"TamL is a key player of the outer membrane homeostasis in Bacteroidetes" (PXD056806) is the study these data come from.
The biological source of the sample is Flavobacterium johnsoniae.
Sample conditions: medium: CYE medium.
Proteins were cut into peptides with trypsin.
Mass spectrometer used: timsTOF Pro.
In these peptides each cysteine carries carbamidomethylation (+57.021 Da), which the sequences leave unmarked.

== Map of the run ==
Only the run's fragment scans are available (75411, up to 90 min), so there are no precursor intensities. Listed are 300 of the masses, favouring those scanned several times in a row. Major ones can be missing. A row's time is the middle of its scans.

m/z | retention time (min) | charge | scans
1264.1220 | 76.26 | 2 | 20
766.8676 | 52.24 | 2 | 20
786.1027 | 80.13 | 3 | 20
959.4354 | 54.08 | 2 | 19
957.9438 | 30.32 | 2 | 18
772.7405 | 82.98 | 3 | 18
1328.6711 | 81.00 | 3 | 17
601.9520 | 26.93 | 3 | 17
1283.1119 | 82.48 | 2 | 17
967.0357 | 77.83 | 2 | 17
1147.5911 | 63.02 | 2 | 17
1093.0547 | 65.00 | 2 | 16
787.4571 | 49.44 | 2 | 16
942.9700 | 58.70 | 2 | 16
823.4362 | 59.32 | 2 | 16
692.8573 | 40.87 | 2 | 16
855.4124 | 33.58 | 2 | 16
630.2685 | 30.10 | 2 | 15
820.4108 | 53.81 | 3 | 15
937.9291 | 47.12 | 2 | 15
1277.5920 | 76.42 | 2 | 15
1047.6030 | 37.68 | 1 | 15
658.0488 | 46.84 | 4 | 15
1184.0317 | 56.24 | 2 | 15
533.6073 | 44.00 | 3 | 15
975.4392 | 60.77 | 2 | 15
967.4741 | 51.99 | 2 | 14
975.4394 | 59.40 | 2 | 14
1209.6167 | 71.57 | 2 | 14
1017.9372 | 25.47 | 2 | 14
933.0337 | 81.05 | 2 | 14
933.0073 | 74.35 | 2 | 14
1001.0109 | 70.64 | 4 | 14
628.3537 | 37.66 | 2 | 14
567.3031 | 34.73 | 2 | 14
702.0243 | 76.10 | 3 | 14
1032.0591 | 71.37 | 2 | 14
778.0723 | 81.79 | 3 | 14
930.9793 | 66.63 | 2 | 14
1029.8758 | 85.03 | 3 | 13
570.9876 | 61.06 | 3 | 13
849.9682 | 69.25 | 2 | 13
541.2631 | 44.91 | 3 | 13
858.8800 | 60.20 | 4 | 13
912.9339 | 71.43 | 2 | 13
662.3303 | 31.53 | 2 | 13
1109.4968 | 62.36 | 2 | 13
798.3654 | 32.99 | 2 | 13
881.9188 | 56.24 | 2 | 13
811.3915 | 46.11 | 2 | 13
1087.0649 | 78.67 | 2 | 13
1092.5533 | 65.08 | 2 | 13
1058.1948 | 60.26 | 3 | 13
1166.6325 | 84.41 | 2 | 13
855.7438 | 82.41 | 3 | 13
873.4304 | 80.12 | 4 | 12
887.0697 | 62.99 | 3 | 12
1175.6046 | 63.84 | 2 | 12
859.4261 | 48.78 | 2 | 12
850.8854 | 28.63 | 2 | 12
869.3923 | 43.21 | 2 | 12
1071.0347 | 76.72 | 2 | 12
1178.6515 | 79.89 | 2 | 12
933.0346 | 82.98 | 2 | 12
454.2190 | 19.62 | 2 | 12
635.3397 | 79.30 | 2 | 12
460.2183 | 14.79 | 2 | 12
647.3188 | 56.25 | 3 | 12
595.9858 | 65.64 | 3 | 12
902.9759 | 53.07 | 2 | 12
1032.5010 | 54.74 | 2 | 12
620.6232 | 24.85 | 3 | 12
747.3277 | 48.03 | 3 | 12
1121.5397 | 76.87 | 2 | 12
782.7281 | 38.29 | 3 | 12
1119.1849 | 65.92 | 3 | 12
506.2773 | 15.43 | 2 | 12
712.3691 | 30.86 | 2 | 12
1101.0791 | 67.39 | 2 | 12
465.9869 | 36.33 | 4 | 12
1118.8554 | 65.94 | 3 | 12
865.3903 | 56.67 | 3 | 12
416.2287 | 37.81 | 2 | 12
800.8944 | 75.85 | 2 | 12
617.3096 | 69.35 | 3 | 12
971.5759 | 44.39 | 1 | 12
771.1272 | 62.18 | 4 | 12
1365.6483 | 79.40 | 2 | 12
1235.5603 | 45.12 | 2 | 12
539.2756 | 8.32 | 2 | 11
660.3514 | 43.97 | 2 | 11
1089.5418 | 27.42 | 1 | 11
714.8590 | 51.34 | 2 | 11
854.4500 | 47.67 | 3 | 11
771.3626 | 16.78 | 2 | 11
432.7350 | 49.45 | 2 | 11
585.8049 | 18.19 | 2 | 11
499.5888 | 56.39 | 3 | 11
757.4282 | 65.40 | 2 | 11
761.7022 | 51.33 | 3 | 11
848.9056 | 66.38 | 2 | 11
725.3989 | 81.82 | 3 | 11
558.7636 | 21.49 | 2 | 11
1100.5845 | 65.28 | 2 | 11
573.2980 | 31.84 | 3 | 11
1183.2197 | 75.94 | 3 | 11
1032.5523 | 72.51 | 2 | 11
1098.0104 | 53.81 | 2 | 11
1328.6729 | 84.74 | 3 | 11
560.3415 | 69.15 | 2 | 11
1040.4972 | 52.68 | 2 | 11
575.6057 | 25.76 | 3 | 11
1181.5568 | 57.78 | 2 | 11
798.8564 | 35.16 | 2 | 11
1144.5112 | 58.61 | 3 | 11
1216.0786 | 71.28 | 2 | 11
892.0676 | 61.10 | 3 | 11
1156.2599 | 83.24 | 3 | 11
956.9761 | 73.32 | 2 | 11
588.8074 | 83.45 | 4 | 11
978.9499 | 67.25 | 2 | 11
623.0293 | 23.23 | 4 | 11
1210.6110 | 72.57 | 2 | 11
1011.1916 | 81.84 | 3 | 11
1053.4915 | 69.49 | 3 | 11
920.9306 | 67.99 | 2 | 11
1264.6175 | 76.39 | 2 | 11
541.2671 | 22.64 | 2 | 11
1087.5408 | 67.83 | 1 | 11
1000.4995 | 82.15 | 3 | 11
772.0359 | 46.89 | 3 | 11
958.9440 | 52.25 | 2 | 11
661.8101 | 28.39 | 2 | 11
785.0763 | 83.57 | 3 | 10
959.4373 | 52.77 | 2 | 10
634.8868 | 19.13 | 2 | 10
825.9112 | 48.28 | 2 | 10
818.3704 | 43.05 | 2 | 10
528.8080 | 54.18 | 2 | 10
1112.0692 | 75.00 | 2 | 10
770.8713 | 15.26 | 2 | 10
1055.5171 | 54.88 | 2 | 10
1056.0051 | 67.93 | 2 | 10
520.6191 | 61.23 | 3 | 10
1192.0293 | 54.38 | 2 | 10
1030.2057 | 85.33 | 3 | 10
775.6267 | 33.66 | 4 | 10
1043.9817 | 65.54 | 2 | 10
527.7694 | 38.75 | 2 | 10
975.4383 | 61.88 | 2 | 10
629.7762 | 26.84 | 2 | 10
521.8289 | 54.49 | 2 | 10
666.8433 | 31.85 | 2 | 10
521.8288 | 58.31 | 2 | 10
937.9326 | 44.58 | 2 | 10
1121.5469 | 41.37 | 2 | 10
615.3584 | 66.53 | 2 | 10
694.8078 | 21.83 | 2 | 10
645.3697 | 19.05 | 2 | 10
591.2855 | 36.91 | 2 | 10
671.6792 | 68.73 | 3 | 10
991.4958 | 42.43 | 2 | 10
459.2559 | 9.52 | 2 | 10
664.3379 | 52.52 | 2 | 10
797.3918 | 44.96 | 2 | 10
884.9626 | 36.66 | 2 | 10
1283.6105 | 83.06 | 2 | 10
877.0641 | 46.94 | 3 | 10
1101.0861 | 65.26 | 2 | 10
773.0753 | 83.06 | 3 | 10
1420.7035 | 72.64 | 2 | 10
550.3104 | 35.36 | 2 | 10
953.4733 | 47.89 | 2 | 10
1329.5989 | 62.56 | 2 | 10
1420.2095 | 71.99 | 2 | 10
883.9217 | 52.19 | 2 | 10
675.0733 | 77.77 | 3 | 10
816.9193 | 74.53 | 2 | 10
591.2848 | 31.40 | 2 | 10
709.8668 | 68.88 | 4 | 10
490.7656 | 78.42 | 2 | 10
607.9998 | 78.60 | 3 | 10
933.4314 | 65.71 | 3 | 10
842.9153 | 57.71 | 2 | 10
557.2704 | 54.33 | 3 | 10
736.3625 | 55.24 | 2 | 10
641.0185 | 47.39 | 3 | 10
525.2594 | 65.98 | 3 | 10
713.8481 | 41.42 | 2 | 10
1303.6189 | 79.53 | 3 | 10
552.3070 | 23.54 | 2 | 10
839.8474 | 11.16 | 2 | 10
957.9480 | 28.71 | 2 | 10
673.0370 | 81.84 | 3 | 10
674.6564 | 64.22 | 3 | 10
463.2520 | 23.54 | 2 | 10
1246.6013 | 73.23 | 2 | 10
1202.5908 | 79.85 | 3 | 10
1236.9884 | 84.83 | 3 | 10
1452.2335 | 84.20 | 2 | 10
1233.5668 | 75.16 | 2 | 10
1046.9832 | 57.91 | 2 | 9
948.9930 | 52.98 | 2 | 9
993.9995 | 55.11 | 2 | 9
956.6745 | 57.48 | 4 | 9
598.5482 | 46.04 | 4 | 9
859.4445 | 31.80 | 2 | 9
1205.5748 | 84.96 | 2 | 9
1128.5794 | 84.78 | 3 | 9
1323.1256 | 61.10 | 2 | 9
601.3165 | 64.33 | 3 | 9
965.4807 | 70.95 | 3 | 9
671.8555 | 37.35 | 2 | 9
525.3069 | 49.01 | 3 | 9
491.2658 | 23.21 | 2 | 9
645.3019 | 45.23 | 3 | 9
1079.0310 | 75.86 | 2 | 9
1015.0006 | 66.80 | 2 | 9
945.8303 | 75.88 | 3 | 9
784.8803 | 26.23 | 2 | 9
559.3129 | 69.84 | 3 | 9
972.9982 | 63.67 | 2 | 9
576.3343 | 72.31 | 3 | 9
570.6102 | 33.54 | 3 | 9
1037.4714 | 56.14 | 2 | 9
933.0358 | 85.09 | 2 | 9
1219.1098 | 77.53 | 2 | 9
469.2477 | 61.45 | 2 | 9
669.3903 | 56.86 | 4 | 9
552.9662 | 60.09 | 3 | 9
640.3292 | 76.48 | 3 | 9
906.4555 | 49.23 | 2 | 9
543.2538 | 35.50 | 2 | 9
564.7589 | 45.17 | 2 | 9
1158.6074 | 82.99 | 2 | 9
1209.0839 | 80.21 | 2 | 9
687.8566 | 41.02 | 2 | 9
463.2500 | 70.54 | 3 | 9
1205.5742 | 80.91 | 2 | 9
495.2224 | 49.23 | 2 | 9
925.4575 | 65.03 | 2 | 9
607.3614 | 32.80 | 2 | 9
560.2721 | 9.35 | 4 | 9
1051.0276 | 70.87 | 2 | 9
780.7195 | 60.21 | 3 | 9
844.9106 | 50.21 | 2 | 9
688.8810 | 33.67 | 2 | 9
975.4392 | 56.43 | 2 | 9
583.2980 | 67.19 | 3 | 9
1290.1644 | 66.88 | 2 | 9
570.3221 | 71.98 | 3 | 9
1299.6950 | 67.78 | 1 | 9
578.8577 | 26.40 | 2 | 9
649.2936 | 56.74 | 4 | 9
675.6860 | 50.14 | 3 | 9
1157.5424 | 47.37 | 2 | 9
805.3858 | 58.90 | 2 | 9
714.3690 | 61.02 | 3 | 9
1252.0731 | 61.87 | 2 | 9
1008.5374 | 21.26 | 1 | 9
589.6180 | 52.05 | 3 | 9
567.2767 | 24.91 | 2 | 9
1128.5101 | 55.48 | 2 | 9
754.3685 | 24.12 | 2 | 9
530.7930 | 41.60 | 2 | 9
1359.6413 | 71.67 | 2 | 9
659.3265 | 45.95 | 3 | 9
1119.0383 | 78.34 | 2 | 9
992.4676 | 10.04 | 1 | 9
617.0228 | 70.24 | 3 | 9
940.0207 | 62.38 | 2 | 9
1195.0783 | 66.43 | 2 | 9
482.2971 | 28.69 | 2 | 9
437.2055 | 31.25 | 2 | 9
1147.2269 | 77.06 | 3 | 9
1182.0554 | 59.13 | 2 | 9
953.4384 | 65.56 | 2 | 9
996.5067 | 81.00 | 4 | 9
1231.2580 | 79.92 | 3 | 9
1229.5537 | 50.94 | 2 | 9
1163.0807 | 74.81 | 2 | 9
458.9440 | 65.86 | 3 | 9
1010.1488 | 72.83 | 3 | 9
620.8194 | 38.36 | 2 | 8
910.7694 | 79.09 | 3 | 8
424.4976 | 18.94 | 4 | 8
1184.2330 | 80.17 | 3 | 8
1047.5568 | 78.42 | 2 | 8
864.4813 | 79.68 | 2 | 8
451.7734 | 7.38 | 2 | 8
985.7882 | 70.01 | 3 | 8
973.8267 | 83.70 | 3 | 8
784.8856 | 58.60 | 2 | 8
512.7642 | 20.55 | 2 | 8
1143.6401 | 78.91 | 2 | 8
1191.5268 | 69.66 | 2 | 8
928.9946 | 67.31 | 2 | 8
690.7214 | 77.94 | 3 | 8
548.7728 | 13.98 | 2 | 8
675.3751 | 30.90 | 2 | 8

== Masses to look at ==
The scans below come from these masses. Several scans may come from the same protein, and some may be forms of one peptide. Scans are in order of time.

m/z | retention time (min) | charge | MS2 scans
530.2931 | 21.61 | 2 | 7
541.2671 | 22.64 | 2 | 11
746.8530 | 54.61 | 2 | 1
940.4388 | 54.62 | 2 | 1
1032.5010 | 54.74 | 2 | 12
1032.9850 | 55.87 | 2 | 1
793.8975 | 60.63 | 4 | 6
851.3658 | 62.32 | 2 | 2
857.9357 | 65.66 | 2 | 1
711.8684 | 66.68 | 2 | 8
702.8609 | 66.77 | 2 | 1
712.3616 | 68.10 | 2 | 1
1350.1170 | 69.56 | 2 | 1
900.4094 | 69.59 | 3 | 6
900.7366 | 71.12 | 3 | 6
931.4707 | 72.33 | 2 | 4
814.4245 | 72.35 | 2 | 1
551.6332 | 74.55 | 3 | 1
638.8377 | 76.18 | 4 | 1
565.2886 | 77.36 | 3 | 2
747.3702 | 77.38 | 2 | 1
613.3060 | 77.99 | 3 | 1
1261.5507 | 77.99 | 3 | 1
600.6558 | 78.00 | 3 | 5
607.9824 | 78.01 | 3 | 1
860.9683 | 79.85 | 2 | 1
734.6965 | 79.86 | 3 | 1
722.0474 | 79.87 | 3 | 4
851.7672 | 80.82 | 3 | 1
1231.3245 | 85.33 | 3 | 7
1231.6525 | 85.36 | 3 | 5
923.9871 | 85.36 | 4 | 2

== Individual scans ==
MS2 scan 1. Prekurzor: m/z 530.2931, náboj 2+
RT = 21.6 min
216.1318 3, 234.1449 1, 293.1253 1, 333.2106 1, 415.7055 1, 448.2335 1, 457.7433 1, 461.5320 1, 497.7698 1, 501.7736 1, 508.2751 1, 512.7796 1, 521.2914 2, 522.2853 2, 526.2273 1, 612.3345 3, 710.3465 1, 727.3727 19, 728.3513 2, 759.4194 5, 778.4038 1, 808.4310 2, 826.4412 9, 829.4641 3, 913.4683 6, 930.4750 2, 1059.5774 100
Proposed peptides:
#1 GSRPLTDVSK, 99%
Peak identities:
y2-H2O 216.13
y2 234.14
y3 333.21
y4 448.23
y9^2 501.77
prec-H2O^2 521.29
b6 612.33
b7-NH3 710.35
b7 727.37
y7 759.42
b8-H2O 808.43
b8 826.44
b9 913.47
prec 1059.58

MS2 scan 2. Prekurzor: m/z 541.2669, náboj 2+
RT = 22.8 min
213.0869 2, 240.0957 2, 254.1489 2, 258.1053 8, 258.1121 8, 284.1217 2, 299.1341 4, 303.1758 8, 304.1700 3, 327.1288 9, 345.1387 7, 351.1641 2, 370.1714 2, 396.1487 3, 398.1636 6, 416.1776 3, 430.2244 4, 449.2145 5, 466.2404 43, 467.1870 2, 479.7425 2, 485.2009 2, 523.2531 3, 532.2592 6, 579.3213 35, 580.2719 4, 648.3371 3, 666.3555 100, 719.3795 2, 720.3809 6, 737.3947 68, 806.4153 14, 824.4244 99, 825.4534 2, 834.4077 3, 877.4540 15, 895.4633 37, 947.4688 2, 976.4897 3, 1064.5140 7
Proposed peptides:
#1 DAASASIYGAR, 99%
Peak identities:
b3-H2O 240.10
b3 258.11
y3 303.18
b4-H2O 327.13
b4 345.14
b5-H2O 398.16
b5 416.18
y4-NH3 449.21
y4 466.24
b6-H2O 485.20
prec-H2O^2 532.26
y5 579.32
y6-H2O 648.34
y6 666.36
y7-H2O 719.38
y7 737.39
y8-H2O 806.42
y8 824.42
y9-H2O 877.45
y9 895.46

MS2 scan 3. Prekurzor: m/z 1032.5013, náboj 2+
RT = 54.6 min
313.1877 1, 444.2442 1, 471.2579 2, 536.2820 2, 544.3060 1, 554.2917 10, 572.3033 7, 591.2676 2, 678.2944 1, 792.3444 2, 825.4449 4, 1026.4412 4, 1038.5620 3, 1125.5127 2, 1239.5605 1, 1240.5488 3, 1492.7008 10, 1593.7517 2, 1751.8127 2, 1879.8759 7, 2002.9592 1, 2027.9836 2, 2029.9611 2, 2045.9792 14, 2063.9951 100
Proposed peptides:
#1 ALQGTTPGVNVSFNSGNMNR, 99%
Peak identities:
b3 313.19
b5 471.26
a6 544.31
b6-H2O 554.29
b6 572.30
y5 591.27
y6 678.29
y7 792.34
b9 825.44
y9 1026.44
b11 1038.56
y10 1125.51
y11 1239.56
y14 1492.70
y15 1593.75
y17 1751.81
y18 1879.88
prec 2064.00

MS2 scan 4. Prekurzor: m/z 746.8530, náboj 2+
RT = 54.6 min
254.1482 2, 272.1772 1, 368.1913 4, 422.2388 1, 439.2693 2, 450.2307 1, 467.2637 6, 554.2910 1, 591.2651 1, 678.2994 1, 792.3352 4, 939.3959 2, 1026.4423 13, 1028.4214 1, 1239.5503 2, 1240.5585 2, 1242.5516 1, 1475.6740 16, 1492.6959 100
Compared with scan 3, the neutral mass is about 571.30 Da lighter. Recurring here: that scan's y5, y6, y7, y9 and y11. Shifted by that mass: scan 3's b9 to 254.15 (b3 here), b11 to 467.26 (b5 here).
Proposed peptides:
#1 PGVNVSFNSGNMNR, 99%
Peak identities:
b3 254.15
b4 368.19
b5-NH3 450.23
b5 467.26
b6 554.29
y5 591.27
y6 678.30
y7 792.34
y8 939.40
y9 1026.44
y11 1239.55
y11+i 1240.56
prec 1492.70

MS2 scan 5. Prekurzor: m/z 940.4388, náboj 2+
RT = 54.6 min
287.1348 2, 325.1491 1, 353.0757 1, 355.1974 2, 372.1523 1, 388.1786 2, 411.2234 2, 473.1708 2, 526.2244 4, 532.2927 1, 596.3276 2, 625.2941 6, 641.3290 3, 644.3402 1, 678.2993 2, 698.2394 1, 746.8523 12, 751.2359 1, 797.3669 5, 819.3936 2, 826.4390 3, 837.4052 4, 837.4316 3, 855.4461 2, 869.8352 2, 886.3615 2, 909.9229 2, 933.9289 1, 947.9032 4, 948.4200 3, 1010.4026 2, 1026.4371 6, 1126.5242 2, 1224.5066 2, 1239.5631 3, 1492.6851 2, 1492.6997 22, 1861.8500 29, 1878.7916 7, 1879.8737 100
Compared with scan 3, the neutral mass is about 184.12 Da lighter. Recurring here: that scan's y6, y9, y11 and y14. Moved by the same mass: that scan's b5 to 287.13 (b3 here), b6 to 388.18 (b4 here), b9 to 641.33 (b7 here).
Proposed peptides:
#1 QGTTPGVNVSFNSGNMNR, 90%
Peak identities:
b3 287.13
TPGV internal 355.20
b4 388.18
b7 641.33
y6 678.30
y14^2 746.85
y15^2 797.37
b9-NH3 837.41
y9 1026.44
y11 1239.56
y14 1492.70
prec 1879.87

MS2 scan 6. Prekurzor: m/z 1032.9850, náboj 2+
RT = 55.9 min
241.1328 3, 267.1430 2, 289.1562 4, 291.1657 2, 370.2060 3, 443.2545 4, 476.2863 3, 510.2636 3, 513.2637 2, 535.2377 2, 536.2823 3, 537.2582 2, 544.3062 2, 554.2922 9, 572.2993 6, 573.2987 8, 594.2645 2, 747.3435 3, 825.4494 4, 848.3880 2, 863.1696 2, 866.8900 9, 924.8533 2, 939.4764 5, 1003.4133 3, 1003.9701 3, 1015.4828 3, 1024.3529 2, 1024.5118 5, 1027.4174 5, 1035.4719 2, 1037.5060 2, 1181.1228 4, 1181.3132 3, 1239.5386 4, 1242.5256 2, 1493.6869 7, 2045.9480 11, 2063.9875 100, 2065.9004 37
Proposed peptides:
#1 ALQGTTPGVNVSFN(+0.98)SGNMNR, 25%
#2 ALQGTTPGVNVSFNSGN(+0.98)MNR, 25%
#3 another sequence or form, 50%
The site of the modification is ambiguous.
Peak identities (best match):
y2 289.16
b4 370.21
a6 544.31
b6-H2O 554.29
b6 572.30
y14^2 747.34
b9 825.45
y16^2 848.39
b10 939.48
y9 1027.42
y14 1493.69

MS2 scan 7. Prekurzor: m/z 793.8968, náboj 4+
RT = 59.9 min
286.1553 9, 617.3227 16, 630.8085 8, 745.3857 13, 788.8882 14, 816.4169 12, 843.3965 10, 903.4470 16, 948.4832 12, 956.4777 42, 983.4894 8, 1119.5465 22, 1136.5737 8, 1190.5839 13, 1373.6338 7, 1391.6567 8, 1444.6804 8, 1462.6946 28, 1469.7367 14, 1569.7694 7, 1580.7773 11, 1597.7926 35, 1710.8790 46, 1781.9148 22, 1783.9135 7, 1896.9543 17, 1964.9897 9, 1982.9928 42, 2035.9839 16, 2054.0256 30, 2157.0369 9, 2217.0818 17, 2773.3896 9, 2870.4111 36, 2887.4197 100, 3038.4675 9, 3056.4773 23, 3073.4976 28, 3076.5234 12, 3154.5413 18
Proposed peptides:
#1 VWDANKELYASNALQTTHNLSAQGNLGEK, 99%
Peak identities:
b2 286.16
y6 617.32
y7 745.39
y8 816.42
b7 843.40
y9 903.45
y18^2 948.48
b8 956.48
y19-NH3^2 983.49
b9 1119.55
b10 1190.58
b12 1391.66
b13-H2O 1444.68
b13 1462.69
y14 1469.74
y15-NH3 1580.78
y15 1597.79
y16 1710.88
y17 1781.91
y19-H2O 1964.99
y19 1982.99
y20 2054.03
b19 2157.04
y21 2217.08
y27-NH3 2870.41
y27 2887.42
y28-NH3 3056.48
y28 3073.50

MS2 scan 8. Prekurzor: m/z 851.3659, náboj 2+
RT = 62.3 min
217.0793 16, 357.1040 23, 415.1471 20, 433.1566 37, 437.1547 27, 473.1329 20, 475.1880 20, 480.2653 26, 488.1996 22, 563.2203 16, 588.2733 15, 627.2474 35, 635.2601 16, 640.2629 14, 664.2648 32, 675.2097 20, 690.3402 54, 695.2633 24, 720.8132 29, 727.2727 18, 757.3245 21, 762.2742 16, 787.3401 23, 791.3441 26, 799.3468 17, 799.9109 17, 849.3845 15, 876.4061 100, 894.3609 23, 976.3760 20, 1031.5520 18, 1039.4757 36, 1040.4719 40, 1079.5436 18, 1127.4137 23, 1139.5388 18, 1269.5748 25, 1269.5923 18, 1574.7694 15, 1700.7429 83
Proposed peptides:
#1 TSN(+0.98)EMVYGEDWEIK, 75%
#2 another sequence or form, 25%
Peak identities:
b4-H2O 415.15
b4 433.16
y5 690.34
y12^2 757.32
y7 876.41
y8 1039.48
y8+i 1040.47
b10 1127.41
y10 1269.57

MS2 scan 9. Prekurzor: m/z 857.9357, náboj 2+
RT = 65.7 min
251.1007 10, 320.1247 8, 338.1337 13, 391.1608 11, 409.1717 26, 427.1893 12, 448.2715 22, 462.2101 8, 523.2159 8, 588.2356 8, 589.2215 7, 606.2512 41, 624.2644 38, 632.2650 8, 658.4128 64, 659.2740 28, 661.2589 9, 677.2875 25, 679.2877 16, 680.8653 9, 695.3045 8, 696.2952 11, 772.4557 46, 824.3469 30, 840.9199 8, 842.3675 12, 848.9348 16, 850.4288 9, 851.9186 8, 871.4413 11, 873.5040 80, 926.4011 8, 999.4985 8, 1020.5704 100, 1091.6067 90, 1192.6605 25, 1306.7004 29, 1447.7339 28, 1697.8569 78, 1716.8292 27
Proposed peptides:
#1 SYSANTAFTNPISTLK, 99%
Peak identities:
b2 251.10
b3-H2O 320.12
b3 338.13
b4-H2O 391.16
b4 409.17
y4 448.27
b5 523.22
b6-H2O 606.25
b6 624.26
y6 658.41
b7-H2O 677.29
y13-NH3^2 680.87
b7 695.30
y7 772.46
b8-H2O 824.35
b8 842.37
prec-H2O^2 848.93
y8 873.50
b9-NH3 926.40
y9 1020.57
y10 1091.61
y11 1192.66
y12 1306.70
y14-NH3 1447.73

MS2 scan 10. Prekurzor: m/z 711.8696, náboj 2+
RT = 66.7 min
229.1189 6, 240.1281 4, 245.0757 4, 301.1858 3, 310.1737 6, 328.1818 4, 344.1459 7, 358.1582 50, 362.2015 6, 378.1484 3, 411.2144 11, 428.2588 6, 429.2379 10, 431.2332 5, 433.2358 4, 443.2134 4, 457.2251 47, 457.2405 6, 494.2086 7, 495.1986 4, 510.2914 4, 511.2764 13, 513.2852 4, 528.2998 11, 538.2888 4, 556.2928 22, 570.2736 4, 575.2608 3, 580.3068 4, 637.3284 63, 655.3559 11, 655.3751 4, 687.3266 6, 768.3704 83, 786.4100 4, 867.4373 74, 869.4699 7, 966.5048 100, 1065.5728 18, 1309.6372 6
Proposed peptides:
#1 LDEVVVMGFASQK, 99%
Peak identities:
b2 229.12
DE internal 245.08
DEV internal 344.15
b3 358.16
y3 362.20
y4 433.24
DEVV internal 443.21
b4 457.23
a5 528.30
b5-H2O 538.29
b5 556.29
y5 580.31
y6 637.33
b6 655.38
y7 768.37
b7 786.41
y8 867.44
y9 966.50
y10 1065.57
y12 1309.64

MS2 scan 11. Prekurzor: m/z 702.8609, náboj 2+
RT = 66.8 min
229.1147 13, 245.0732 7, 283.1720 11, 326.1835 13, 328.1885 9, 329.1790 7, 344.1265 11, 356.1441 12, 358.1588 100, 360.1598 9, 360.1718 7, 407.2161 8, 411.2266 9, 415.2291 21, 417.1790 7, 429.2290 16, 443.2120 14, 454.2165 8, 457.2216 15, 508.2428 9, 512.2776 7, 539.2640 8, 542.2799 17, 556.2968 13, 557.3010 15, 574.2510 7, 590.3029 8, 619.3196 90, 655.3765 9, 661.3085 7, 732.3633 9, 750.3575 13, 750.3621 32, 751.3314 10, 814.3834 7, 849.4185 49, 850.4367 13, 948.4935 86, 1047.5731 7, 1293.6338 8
Compared with scan 10, this peptide measures about 18.02 Da lighter. Recurring here: that scan's b2, b3, b4, b5 and b6. Moved by the same mass: that scan's y4 to 415.23, y6 to 619.32, y7 to 750.36, y8 to 849.42, y9 to 948.49.
Proposed peptides:
#1 LDEVVVMGFAS(-18.01)QK, 85%
#2 another sequence or form, 15%
Peak identities:
b2 229.11
y3-H2O 326.18
EVV internal 328.19
b3 358.16
y4 415.23
DEVV internal 443.21
b4 457.22
b5 556.30
y6 619.32
b6 655.38
y7-H2O 732.36
y7 750.36
y8 849.42
y9 948.49
y10 1047.57

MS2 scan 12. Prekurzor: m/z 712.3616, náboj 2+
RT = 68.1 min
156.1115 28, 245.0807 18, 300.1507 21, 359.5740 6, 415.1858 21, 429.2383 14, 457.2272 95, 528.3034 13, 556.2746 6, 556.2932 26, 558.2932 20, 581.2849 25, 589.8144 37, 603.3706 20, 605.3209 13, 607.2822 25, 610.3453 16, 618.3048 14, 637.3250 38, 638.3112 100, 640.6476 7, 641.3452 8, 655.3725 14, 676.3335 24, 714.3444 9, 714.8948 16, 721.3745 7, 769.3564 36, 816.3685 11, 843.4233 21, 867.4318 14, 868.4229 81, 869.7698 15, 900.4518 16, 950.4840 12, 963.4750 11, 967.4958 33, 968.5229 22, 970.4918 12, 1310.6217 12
Against scan 10, this peptide measures about 0.98 Da heavier. The peaks in common include scan 10's b4, b5 and b6. Shifted by that mass: that scan's y5 to 581.28, y6 to 638.31, y7 to 769.36, y8 to 868.42, y9 to 967.50.
Proposed peptides:
#1 LDEVVVMGFASQ(+0.98)K, 90%
Peak identities:
b4 457.23
a5 528.30
b5 556.29
y5 581.28
y6 638.31
b6 655.37
y7 769.36
b8 843.42
y8 868.42
y9 967.50
y12 1310.62

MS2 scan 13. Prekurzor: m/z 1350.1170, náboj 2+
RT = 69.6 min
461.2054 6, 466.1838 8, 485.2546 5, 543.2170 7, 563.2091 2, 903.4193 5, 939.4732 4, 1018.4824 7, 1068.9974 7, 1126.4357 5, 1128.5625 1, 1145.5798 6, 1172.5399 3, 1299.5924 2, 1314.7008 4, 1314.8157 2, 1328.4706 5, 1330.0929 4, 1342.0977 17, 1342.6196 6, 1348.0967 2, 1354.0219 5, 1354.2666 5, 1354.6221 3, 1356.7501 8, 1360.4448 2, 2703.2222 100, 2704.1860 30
Proposed peptides:
#1 TSNEMVYGEDWEIKNGTPYFYR, 90%
Peak identities:
y3 485.25
b5 563.21
y7 903.42
y17^2 1069.00
b10 1126.44
y9-NH3 1128.56
y9 1145.58
y21^2 1299.59

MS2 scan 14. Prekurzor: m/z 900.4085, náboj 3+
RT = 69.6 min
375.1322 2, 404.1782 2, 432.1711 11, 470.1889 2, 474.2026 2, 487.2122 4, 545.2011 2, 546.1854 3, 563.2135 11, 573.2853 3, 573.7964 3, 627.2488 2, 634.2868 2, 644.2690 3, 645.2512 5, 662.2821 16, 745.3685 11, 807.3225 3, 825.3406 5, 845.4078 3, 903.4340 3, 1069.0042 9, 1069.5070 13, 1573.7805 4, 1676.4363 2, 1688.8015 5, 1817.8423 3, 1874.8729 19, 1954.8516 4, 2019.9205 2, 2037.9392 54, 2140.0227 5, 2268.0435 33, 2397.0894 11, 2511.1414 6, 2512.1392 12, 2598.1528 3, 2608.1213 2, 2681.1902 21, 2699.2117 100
Same neutral mass as scan 13, in a different charge state and at about the same time. The peaks in common include scan 13's b5, y7 and y17^2.
Proposed peptides:
#1 TSNEMVYGEDWEIKNGTPYFYR, 99%
Peak identities:
NEM internal 375.13
a4 404.18
b4 432.17
YFY internal 474.20
b5-H2O 545.20
b5-NH3 546.19
b5 563.21
y9^2 573.29
a6 634.29
b6-H2O 644.27
b6-NH3 645.25
b6 662.28
y5 745.37
b7 825.34
y7 903.43
y17^2 1069.00
y17^2+i 1069.51
y12 1573.78
y13 1688.80
y14 1817.84
y15 1874.87
b17 1954.85
y16-H2O 2019.92
y16 2037.94
y18 2268.04
y19 2397.09
y20 2511.14
y20+i 2512.14
y21 2598.15
prec 2699.21

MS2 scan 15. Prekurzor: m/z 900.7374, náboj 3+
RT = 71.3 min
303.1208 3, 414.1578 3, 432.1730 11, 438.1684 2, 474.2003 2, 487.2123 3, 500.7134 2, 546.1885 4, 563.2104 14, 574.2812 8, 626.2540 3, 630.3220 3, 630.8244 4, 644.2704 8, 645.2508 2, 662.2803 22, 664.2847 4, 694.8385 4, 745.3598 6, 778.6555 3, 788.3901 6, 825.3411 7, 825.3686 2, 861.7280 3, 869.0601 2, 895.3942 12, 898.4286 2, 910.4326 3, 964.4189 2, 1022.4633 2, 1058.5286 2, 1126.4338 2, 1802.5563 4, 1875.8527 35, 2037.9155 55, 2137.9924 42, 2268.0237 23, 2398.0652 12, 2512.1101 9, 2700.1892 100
Proposed peptides:
#1 TSNEMVYGEDWEIKN(+0.98)GTPYFYR, 40%
#2 another sequence or form, 60%
Peak identities:
b4-H2O 414.16
b4 432.17
YFY internal 474.20
b5-NH3 546.19
b5 563.21
y10^2 630.32
y10^2+i 630.82
b6-H2O 644.27
b6-NH3 645.25
b6 662.28
y11^2 694.84
y5 745.36
b7 825.34
b10 1126.43
y15 1875.85
y17 2137.99
y19 2398.07
y20 2512.11
prec 2700.19

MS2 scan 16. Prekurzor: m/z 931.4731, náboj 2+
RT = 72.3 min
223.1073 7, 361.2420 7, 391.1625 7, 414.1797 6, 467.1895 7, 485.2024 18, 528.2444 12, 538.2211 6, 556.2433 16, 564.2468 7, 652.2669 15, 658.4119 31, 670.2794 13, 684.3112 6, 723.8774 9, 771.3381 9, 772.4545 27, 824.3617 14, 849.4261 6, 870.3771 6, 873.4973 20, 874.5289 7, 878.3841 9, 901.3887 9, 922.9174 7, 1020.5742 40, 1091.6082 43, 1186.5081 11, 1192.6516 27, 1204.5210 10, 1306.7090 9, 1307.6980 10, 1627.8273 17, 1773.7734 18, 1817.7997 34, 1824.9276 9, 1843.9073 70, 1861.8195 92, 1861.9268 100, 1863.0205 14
Relative to scan 9, the neutral mass is about 147.07 Da heavier. Shared peaks include that scan's y6, y7, y8, y9, y10, y11 and y12. Shifted by that mass: scan 9's b3 to 485.20 (b4 here), b4 to 556.24 (b5 here), b5 to 670.28 (b6 here), b6 to 771.34 (b7 here).
Proposed peptides:
#1 FSYSANTAFTNPISTLK, 99%
Peak identities:
y3 361.24
b4-H2O 467.19
b4 485.20
a5 528.24
b5-H2O 538.22
b5 556.24
b6-H2O 652.27
y6 658.41
b6 670.28
y14-H2O^2 723.88
b7 771.34
y7 772.45
b8-H2O 824.36
y16-NH3^2 849.43
y8 873.50
y9 1020.57
y10 1091.61
b11-H2O 1186.51
y11 1192.65
b11 1204.52
y12 1306.71
y15 1627.83
prec 1861.93

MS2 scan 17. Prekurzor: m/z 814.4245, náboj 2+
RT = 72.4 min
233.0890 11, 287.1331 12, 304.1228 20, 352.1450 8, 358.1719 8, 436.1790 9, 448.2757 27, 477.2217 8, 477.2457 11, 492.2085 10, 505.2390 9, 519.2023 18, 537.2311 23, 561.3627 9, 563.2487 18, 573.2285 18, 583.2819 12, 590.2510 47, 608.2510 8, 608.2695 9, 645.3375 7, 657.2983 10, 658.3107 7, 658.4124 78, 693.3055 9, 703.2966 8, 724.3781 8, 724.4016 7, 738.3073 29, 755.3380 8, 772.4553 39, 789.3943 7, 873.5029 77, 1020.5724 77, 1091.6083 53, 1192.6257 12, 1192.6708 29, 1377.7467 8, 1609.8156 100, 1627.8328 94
Against scan 9, this peptide measures about 87.02 Da lighter. Shared peaks include scan 9's y4, y6, y7, y8, y9, y10 and y11. Shifted by that mass: that scan's b6 to 537.23 (b5 here), b7 to 608.27 (b6 here), b8 to 755.34 (b7 here).
Proposed peptides:
#1 YSANTAFTNPISTLK, 99%
Peak identities:
b2-H2O 233.09
ANT internal 287.13
ANTA internal 358.17
b4 436.18
y4 448.28
b5 537.23
y5 561.36
b6-H2O 590.25
b6 608.27
y12-NH3^2 645.34
y6 658.41
y14-NH3^2 724.38
b7-NH3 738.31
b7 755.34
y7 772.46
y8 873.50
y9 1020.57
y10 1091.61
y11 1192.67
y13 1377.75
prec 1627.83

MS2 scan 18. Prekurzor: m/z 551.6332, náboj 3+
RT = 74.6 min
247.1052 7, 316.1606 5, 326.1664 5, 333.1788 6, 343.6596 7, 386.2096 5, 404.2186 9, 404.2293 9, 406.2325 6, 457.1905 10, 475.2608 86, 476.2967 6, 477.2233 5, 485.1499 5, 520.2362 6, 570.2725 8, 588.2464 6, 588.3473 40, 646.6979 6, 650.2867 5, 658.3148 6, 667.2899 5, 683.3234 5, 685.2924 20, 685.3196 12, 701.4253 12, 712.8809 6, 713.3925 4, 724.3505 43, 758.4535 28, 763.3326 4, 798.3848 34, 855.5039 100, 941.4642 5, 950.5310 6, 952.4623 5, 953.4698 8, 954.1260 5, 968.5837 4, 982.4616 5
Proposed peptides:
#1 LDPTEEIPGLIAAGTR, 99%
Peak identities:
y3-NH3 316.16
b3 326.17
y4-H2O 386.21
y4 404.23
PTEE internal 457.19
y5 475.26
PTEEI internal 570.27
y6 588.35
b6-H2O 667.29
b6 685.29
y7 701.43
y14^2 712.88
y8 758.45
b7 798.38
y9 855.50
b9 952.46
y10 968.58

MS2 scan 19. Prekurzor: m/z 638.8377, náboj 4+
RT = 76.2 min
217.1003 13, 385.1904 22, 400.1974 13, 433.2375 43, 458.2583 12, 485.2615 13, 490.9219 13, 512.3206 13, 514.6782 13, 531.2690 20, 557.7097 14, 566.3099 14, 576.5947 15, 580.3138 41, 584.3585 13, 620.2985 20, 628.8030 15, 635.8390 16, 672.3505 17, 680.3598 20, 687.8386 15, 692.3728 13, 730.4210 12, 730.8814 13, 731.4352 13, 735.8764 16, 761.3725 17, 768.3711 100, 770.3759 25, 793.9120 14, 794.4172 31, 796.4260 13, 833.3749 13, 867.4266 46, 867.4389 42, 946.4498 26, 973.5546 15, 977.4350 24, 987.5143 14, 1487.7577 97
Against scan 10, the neutral mass is about 1129.60 Da heavier. Shared peaks include scan 10's y4, y5, y7 and y8. Shifted by that mass: scan 10's b3 to 1487.76 (b14 here).
Proposed peptides:
#1 INVALSESTSKLDEVVVMGFASQK, 90%
Peak identities:
y4 433.24
y5 580.31
y6-NH3 620.30
b14-NH3^2 735.88
y7 768.37
b15^2 793.91
b8-H2O 796.43
y8 867.44
b14 1487.76

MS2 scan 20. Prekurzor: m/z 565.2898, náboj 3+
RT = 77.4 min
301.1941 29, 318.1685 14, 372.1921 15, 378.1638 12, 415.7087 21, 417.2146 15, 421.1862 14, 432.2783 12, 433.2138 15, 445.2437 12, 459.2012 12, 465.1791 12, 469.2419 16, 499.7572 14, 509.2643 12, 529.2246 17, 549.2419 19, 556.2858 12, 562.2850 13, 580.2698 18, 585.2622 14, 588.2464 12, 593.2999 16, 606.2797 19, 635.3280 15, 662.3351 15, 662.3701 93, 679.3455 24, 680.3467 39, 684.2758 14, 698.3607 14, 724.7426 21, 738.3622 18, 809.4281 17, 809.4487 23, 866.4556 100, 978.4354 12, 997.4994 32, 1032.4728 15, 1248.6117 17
Proposed peptides:
#1 SLVFSYMGFETSVVK, 90%
Peak identities:
FET internal 378.16
y4 432.28
MGFE internal 465.18
y6 662.37
b6-H2O 679.35
y13-H2O^2 738.36
y7 809.45
y8 866.46
y9 997.50
b9 1032.47

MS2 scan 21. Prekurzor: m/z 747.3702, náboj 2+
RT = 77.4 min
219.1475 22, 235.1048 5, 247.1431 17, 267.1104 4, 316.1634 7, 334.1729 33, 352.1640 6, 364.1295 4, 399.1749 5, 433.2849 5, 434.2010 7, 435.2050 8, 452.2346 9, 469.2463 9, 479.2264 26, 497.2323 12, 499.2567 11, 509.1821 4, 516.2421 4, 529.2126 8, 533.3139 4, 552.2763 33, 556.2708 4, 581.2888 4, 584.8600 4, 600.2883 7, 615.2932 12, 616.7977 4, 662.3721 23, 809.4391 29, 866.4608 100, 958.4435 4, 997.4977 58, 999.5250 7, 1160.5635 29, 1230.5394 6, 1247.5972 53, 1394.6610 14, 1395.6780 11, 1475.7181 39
Relative to scan 20, the neutral mass is about 200.12 Da lighter. Recurring here: scan 20's y6, y7, y8 and y9.
Proposed peptides:
#1 VFSYMGFETSVVK, 99%
Peak identities:
a2 219.15
b2 247.14
b3-H2O 316.16
b3 334.17
a4 469.25
b4-H2O 479.23
b4 497.23
y9^2 499.26
FSYM internal 529.21
y11-H2O^2 615.29
y6 662.37
y7 809.44
y8 866.46
y9 997.50
y10 1160.56
b11-H2O 1230.54
y11 1247.60
y12 1394.66

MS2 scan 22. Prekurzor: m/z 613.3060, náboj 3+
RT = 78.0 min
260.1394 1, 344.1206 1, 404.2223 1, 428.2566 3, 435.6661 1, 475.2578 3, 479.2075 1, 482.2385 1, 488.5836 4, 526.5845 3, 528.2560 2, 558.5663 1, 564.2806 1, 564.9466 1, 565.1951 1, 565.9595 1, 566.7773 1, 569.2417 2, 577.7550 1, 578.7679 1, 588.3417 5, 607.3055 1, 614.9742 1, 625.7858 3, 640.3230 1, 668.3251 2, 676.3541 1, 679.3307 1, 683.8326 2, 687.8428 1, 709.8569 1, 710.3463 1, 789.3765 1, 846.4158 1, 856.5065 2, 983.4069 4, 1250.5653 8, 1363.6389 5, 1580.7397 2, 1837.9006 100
Proposed peptides:
#1 FLDPTEEIPGLIAAGTR with a calcium ion in place of two protons (+37.947 Da); the site is not settled, 40%
#2 another sequence or form, 60%
Peak identities:
y4 404.22
y9^2 428.26
y5 475.26
y15^3 526.58
y16^3 564.28
y6 588.34
prec-H2O^3 607.31
y15^2 789.38
b8 983.41
b11 1250.57
b12 1363.64
prec 1837.90

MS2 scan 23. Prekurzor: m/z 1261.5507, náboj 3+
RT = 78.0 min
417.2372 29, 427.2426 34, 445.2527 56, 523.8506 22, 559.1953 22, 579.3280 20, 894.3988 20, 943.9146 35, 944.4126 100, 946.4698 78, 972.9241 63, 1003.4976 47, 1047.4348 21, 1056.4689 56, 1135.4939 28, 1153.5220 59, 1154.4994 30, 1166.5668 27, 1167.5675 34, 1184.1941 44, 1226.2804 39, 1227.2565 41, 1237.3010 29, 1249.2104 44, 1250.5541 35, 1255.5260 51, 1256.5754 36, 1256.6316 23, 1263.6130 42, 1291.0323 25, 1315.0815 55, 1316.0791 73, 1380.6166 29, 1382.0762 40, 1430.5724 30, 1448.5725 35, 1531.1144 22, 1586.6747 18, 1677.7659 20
Proposed peptides:
#1 VM(+15.99)TINSSYDQPFNYYGGSGTDDTSYGGYFGYALR, 60%
#2 another sequence or form, 40%
Peak identities:
y5 579.33
b8-H2O 894.40
y18^2 943.91
y8 946.47
y9 1003.50
y21^2 1135.49
y10 1166.57
y10+i 1167.57
prec-H2O^3 1255.53

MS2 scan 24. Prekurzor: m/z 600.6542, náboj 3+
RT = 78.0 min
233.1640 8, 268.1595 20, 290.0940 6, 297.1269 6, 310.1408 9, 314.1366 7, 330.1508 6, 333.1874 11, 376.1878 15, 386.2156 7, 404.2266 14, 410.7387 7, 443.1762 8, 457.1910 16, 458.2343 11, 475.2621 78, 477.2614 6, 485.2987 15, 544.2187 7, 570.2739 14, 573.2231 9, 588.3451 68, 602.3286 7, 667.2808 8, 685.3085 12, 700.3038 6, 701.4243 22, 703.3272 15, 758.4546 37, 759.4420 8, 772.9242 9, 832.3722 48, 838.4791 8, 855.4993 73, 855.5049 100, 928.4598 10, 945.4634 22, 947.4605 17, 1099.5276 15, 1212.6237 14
Relative to scan 18, the neutral mass is about 147.06 Da heavier. Recurring here: that scan's y4, y5, y6, y7, y8 and y9. Shifted by that mass: scan 18's b6 to 832.37 (b7 here), b7 to 945.46 (b8 here), b9 to 1099.53 (b10 here).
Proposed peptides:
#1 FLDPTEEIPGLIAAGTR, 99%
Peak identities:
a2 233.16
DPT internal 314.14
y3 333.19
b3 376.19
y4-H2O 386.22
y4 404.23
DPTE internal 443.18
PTEE internal 457.19
y5-NH3 458.23
y5 475.26
PTEEI internal 570.27
y6 588.35
b6-H2O 685.31
y7 701.42
b6 703.33
y8 758.45
b7 832.37
y9-NH3 838.48
y9 855.50
b8 945.46
b10 1099.53
b11 1212.62

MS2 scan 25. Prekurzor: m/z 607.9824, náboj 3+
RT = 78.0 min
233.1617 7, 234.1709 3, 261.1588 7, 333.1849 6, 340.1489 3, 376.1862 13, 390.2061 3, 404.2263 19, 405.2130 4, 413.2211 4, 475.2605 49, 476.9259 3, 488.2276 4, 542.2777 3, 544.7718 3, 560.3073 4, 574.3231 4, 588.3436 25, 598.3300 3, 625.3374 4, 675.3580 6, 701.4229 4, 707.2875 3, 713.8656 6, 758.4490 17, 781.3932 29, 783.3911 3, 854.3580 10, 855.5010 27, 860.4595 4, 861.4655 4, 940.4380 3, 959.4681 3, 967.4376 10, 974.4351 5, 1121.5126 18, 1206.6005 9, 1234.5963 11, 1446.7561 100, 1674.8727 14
Against scan 24, the neutral mass is about 21.98 Da heavier. The peaks in common include scan 24's b3, y3, y4, y5, y6, y7, y8 and y9. Moved by the same mass: that scan's b7 to 854.36, b8 to 967.44, b10 to 1121.51, b11 to 1234.60.
Proposed peptides:
#1 FLDPTEEIPGLIAAGTR plus a sodium ion in place of a proton (+21.982 Da), site not determined, 90%
Peak identities:
a2 233.16
b2 261.16
y3 333.18
b3 376.19
y4 404.23
y5 475.26
y11^2 560.31
y6 588.34
y13^2 675.36
y7 701.42
y8 758.45
y15^2 781.39
b7 854.36
y9 855.50
b8 967.44
b10 1121.51
a11 1206.60
b11 1234.60
y14 1446.76
y16 1674.87

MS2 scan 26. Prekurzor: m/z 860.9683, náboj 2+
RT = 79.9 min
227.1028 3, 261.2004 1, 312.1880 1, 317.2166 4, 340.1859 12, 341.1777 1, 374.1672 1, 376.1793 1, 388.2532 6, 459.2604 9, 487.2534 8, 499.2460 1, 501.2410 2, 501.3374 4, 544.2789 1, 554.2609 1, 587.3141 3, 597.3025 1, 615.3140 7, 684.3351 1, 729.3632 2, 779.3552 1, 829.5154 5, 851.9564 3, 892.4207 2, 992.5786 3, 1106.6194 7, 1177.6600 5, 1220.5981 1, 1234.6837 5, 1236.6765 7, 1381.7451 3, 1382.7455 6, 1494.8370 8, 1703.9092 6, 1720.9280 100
Proposed peptides:
#1 PEIFGANYNTLLAGIK, 99%
Peak identities:
b2 227.10
a3 312.19
y3 317.22
b3 340.19
y4 388.25
a4 459.26
b4 487.25
y5 501.34
b5 544.28
b6-H2O 597.30
b6 615.31
b7 729.36
y8 829.52
prec-H2O^2 851.96
b8 892.42
y9 992.58
y10 1106.62
y11 1177.66
b11 1220.60
y12 1234.68
y13 1381.75
y14 1494.84
prec 1720.93

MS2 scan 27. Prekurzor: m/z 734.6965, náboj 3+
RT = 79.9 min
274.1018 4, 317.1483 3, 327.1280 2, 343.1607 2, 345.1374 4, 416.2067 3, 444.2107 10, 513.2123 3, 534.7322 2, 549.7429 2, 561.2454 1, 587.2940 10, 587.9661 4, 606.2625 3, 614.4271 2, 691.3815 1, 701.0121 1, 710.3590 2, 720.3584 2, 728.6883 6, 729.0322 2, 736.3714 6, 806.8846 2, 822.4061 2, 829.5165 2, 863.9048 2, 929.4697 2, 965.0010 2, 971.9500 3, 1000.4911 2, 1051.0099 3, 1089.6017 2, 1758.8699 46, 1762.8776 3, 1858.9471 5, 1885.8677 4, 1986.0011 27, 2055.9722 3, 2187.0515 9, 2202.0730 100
Proposed peptides:
#1 TDGAVPEIFGANYNTLLAGIK with a calcium ion in place of two protons (+37.947 Da); the site is not settled, 90%
Peak identities:
b3 274.10
a4 317.15
b4-H2O 327.13
DGAV internal 343.16
b4 345.14
b5 444.21
y6 614.43
y13^2 691.38
y20^3 701.01
prec-H2O^3 728.69
prec-NH3^3 729.03
y15-H2O^2 822.41
y8 829.52
y17^2 929.47
y18^2 965.00
y20^2 1051.01
y10-NH3 1089.60
y16 1758.87
b18 1885.87
y19 1986.00
b20 2055.97
prec 2202.07

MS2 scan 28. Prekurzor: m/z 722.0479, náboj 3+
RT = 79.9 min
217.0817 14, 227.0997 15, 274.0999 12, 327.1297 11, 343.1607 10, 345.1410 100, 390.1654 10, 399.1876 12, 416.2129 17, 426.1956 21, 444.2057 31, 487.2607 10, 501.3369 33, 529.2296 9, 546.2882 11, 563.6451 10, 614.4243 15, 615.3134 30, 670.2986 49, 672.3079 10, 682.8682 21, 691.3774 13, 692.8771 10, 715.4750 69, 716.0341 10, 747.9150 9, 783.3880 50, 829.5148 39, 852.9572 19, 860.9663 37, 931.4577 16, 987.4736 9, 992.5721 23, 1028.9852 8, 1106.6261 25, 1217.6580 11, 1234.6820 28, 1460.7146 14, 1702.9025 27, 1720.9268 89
Compared with scan 27, the neutral mass is about 37.95 Da lighter. Shared peaks include scan 27's b3, b4, b5, y6, y8 and y13^2. Shifted by that mass: that scan's y16 to 1720.93.
Proposed peptides:
#1 TDGAVPEIFGANYNTLLAGIK, 99%
Peak identities:
b2 217.08
b3 274.10
b4-H2O 327.13
DGAV internal 343.16
b4 345.14
a5 416.21
b5-H2O 426.20
b5 444.21
y5 501.34
y6 614.42
PEIFGA internal 615.31
b7 670.30
y13-NH3^2 682.87
y13^2 691.38
y7 715.48
prec-H2O^3 716.03
y14^2 747.92
b8 783.39
y8 829.51
y16^2 860.97
b10 987.47
y9 992.57
y10 1106.63
y12-NH3 1217.66
y12 1234.68
y16-H2O 1702.90
y16 1720.93

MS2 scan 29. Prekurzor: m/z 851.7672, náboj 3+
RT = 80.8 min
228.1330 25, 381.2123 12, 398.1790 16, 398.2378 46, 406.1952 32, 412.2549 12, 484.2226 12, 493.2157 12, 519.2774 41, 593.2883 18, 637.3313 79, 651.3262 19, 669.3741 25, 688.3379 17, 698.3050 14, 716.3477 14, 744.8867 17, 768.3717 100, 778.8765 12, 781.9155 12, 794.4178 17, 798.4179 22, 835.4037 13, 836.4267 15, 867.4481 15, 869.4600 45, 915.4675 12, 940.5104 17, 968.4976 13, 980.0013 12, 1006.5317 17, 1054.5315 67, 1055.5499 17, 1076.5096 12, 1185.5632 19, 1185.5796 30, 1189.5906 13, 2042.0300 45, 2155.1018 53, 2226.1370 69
Proposed peptides: unidentified

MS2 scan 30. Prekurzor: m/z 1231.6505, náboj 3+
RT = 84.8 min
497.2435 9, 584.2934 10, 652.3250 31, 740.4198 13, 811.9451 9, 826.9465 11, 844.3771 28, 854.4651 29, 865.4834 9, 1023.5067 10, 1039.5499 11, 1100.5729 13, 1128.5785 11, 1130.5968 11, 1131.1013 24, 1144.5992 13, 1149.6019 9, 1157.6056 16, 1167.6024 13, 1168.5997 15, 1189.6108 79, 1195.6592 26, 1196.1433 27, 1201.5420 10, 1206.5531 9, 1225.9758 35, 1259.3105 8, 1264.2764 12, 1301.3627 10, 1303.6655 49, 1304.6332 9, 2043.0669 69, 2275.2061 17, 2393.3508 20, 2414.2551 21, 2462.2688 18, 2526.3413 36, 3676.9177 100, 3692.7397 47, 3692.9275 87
Proposed peptides: no confident match

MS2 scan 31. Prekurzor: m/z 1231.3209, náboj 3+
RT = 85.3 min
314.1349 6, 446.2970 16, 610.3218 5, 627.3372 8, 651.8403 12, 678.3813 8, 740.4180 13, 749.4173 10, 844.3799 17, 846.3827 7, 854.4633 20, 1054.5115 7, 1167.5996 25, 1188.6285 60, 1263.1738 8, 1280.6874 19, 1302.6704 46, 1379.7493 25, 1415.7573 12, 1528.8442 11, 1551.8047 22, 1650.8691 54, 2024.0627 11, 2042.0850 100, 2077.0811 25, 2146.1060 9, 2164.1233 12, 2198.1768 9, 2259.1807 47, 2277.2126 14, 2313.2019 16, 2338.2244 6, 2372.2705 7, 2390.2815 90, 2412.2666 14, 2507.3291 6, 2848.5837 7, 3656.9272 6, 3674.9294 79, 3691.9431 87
Proposed peptides:
#1 GAGTINGSDAPLILVDGVPTDLSLINPNDIATMSVLK, 90%
Peak identities:
PTD internal 314.13
y4 446.30
PTDLSL internal 627.34
y12^2 651.84
y6 678.38
y7 749.42
b10 844.38
b12 1054.51
b13 1167.60
y11 1188.63
y24^2 1263.17
b14 1280.69
y12 1302.67
b15 1379.75
y13 1415.76
y14 1528.84
b17 1551.80
b18 1650.87
y19-H2O 2024.06
y19 2042.09
b22 2077.08
b23-H2O 2146.11
b23 2164.12
y21 2198.18
b24-H2O 2259.18
b24 2277.21
y22 2313.20
b25-H2O 2372.27
b25 2390.28
y23 2412.27
y24-H2O 2507.33
y27 2848.58
prec 3691.94

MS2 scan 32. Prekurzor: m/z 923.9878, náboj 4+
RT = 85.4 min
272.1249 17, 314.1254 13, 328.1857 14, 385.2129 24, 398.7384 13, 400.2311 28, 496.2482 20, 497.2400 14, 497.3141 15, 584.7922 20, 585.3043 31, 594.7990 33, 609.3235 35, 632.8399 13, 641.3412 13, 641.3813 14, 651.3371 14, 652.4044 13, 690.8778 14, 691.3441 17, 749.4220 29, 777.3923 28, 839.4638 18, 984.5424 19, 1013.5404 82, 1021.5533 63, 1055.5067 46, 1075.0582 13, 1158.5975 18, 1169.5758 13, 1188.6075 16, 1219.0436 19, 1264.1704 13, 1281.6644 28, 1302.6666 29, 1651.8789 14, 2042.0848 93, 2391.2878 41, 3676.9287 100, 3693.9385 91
Proposed peptides:
#1 GAGTIN(+0.98)GSDAPLILVDGVPTDLSLINPNDIATMSVLK, 45%
#2 another sequence or form, 55%
Peak identities:
VDG internal 272.12
LVD internal 328.19
b6-H2O 497.24
y7 749.42
y19^2 1021.55
b12 1055.51
y11 1188.61
b14 1281.66
y12 1302.67
b18 1651.88
y19 2042.08
b25 2391.29

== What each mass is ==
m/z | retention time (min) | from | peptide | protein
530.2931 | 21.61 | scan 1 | GSRPLTDVSK | SusC-like TonB-dependent receptor (A5FAF5)
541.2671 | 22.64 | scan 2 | DAASASIYGAR | SusC-like TonB-dependent receptor (A5FAF5)
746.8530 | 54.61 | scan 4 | PGVNVSFNSGNMNR | SusC-like TonB-dependent receptor (A5FAF5)
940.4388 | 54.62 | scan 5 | QGTTPGVNVSFNSGNMNR | SusC-like TonB-dependent receptor (A5FAF5)
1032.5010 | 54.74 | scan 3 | ALQGTTPGVNVSFNSGNMNR | SusC-like TonB-dependent receptor (A5FAF5)
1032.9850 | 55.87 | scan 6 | ALQGTTPGVNVSFN(+0.98)SGNMNR (only a guess) | SusC-like TonB-dependent receptor (A5FAF5), if the peptide is right
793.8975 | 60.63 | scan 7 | VWDANKELYASNALQTTHNLSAQGNLGEK | SusC-like TonB-dependent receptor (A5FAF5)
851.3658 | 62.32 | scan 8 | TSN(+0.98)EMVYGEDWEIK (uncertain) | SusC-like TonB-dependent receptor (A5FAF5), if the peptide is right
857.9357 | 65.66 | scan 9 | SYSANTAFTNPISTLK | SusC-like TonB-dependent receptor (A5FAF5)
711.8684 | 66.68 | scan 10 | LDEVVVMGFASQK | SusC-like TonB-dependent receptor (A5FAF5)
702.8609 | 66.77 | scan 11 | LDEVVVMGFAS(-18.01)QK | SusC-like TonB-dependent receptor (A5FAF5)
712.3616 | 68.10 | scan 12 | LDEVVVMGFASQ(+0.98)K | SusC-like TonB-dependent receptor (A5FAF5)
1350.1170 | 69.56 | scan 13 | TSNEMVYGEDWEIKNGTPYFYR | SusC-like TonB-dependent receptor (A5FAF5)
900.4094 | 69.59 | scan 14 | TSNEMVYGEDWEIKNGTPYFYR | SusC-like TonB-dependent receptor (A5FAF5)
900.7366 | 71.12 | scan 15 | TSNEMVYGEDWEIKN(+0.98)GTPYFYR (only a guess) | SusC-like TonB-dependent receptor (A5FAF5), if the peptide is right
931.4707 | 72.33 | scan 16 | FSYSANTAFTNPISTLK | SusC-like TonB-dependent receptor (A5FAF5)
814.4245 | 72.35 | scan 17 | YSANTAFTNPISTLK | SusC-like TonB-dependent receptor (A5FAF5)
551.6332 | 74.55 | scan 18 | LDPTEEIPGLIAAGTR | SusC-like TonB-dependent receptor (A5FAF5)
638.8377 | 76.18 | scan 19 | INVALSESTSKLDEVVVMGFASQK | SusC-like TonB-dependent receptor (A5FAF5)
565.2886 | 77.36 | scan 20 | SLVFSYMGFETSVVK | SusC-like TonB-dependent receptor (A5FAF5)
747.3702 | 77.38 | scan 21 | VFSYMGFETSVVK | SusC-like TonB-dependent receptor (A5FAF5)
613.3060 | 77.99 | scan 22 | FLDPTEEIPGLIAAGTR with a calcium ion in place of two protons (+37.947 Da) (unlocalised) (only a guess) | SusC-like TonB-dependent receptor (A5FAF5), if the peptide is right
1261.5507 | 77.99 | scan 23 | VM(+15.99)TINSSYDQPFNYYGGSGTDDTSYGGYFGYALR (uncertain) | a variant or close relative of SusC-like TonB-dependent receptor (A5FAF5), if the peptide is right
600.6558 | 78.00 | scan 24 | FLDPTEEIPGLIAAGTR | SusC-like TonB-dependent receptor (A5FAF5)
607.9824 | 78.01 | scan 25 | FLDPTEEIPGLIAAGTR + a sodium ion in place of a proton (+21.982 Da) (site open) | SusC-like TonB-dependent receptor (A5FAF5)
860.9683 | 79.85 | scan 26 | PEIFGANYNTLLAGIK | SusC-like TonB-dependent receptor (A5FAF5)
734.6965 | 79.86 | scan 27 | TDGAVPEIFGANYNTLLAGIK with a calcium ion in place of two protons (+37.947 Da); the site is not settled | SusC-like TonB-dependent receptor (A5FAF5)
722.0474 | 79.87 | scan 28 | TDGAVPEIFGANYNTLLAGIK | SusC-like TonB-dependent receptor (A5FAF5)
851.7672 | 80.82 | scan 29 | unassigned | -
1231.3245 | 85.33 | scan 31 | GAGTINGSDAPLILVDGVPTDLSLINPNDIATMSVLK | SusC-like TonB-dependent receptor (A5FAF5)
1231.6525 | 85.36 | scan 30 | unassigned | -
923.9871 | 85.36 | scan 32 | GAGTIN(+0.98)GSDAPLILVDGVPTDLSLINPNDIATMSVLK (only a guess) | SusC-like TonB-dependent receptor (A5FAF5), if the peptide is right

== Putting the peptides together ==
- Scans 1, 2, 3, 4, 5, 7, 9, 10, 11, 12, 13, 14, 16, 17, 18, 19, 20, 21, 24, 25, 26, 27, 28 and 31: 19 peptides of SusC-like TonB-dependent receptor (Fjoh_4814, A5FAF5). These scans cover residues 68-82, 89-112, 130-159, 167-214, 236-290 and 301-351 of its 1095 residues. Scans 6, 8, 15, 22, 23 and 32 may belong here too.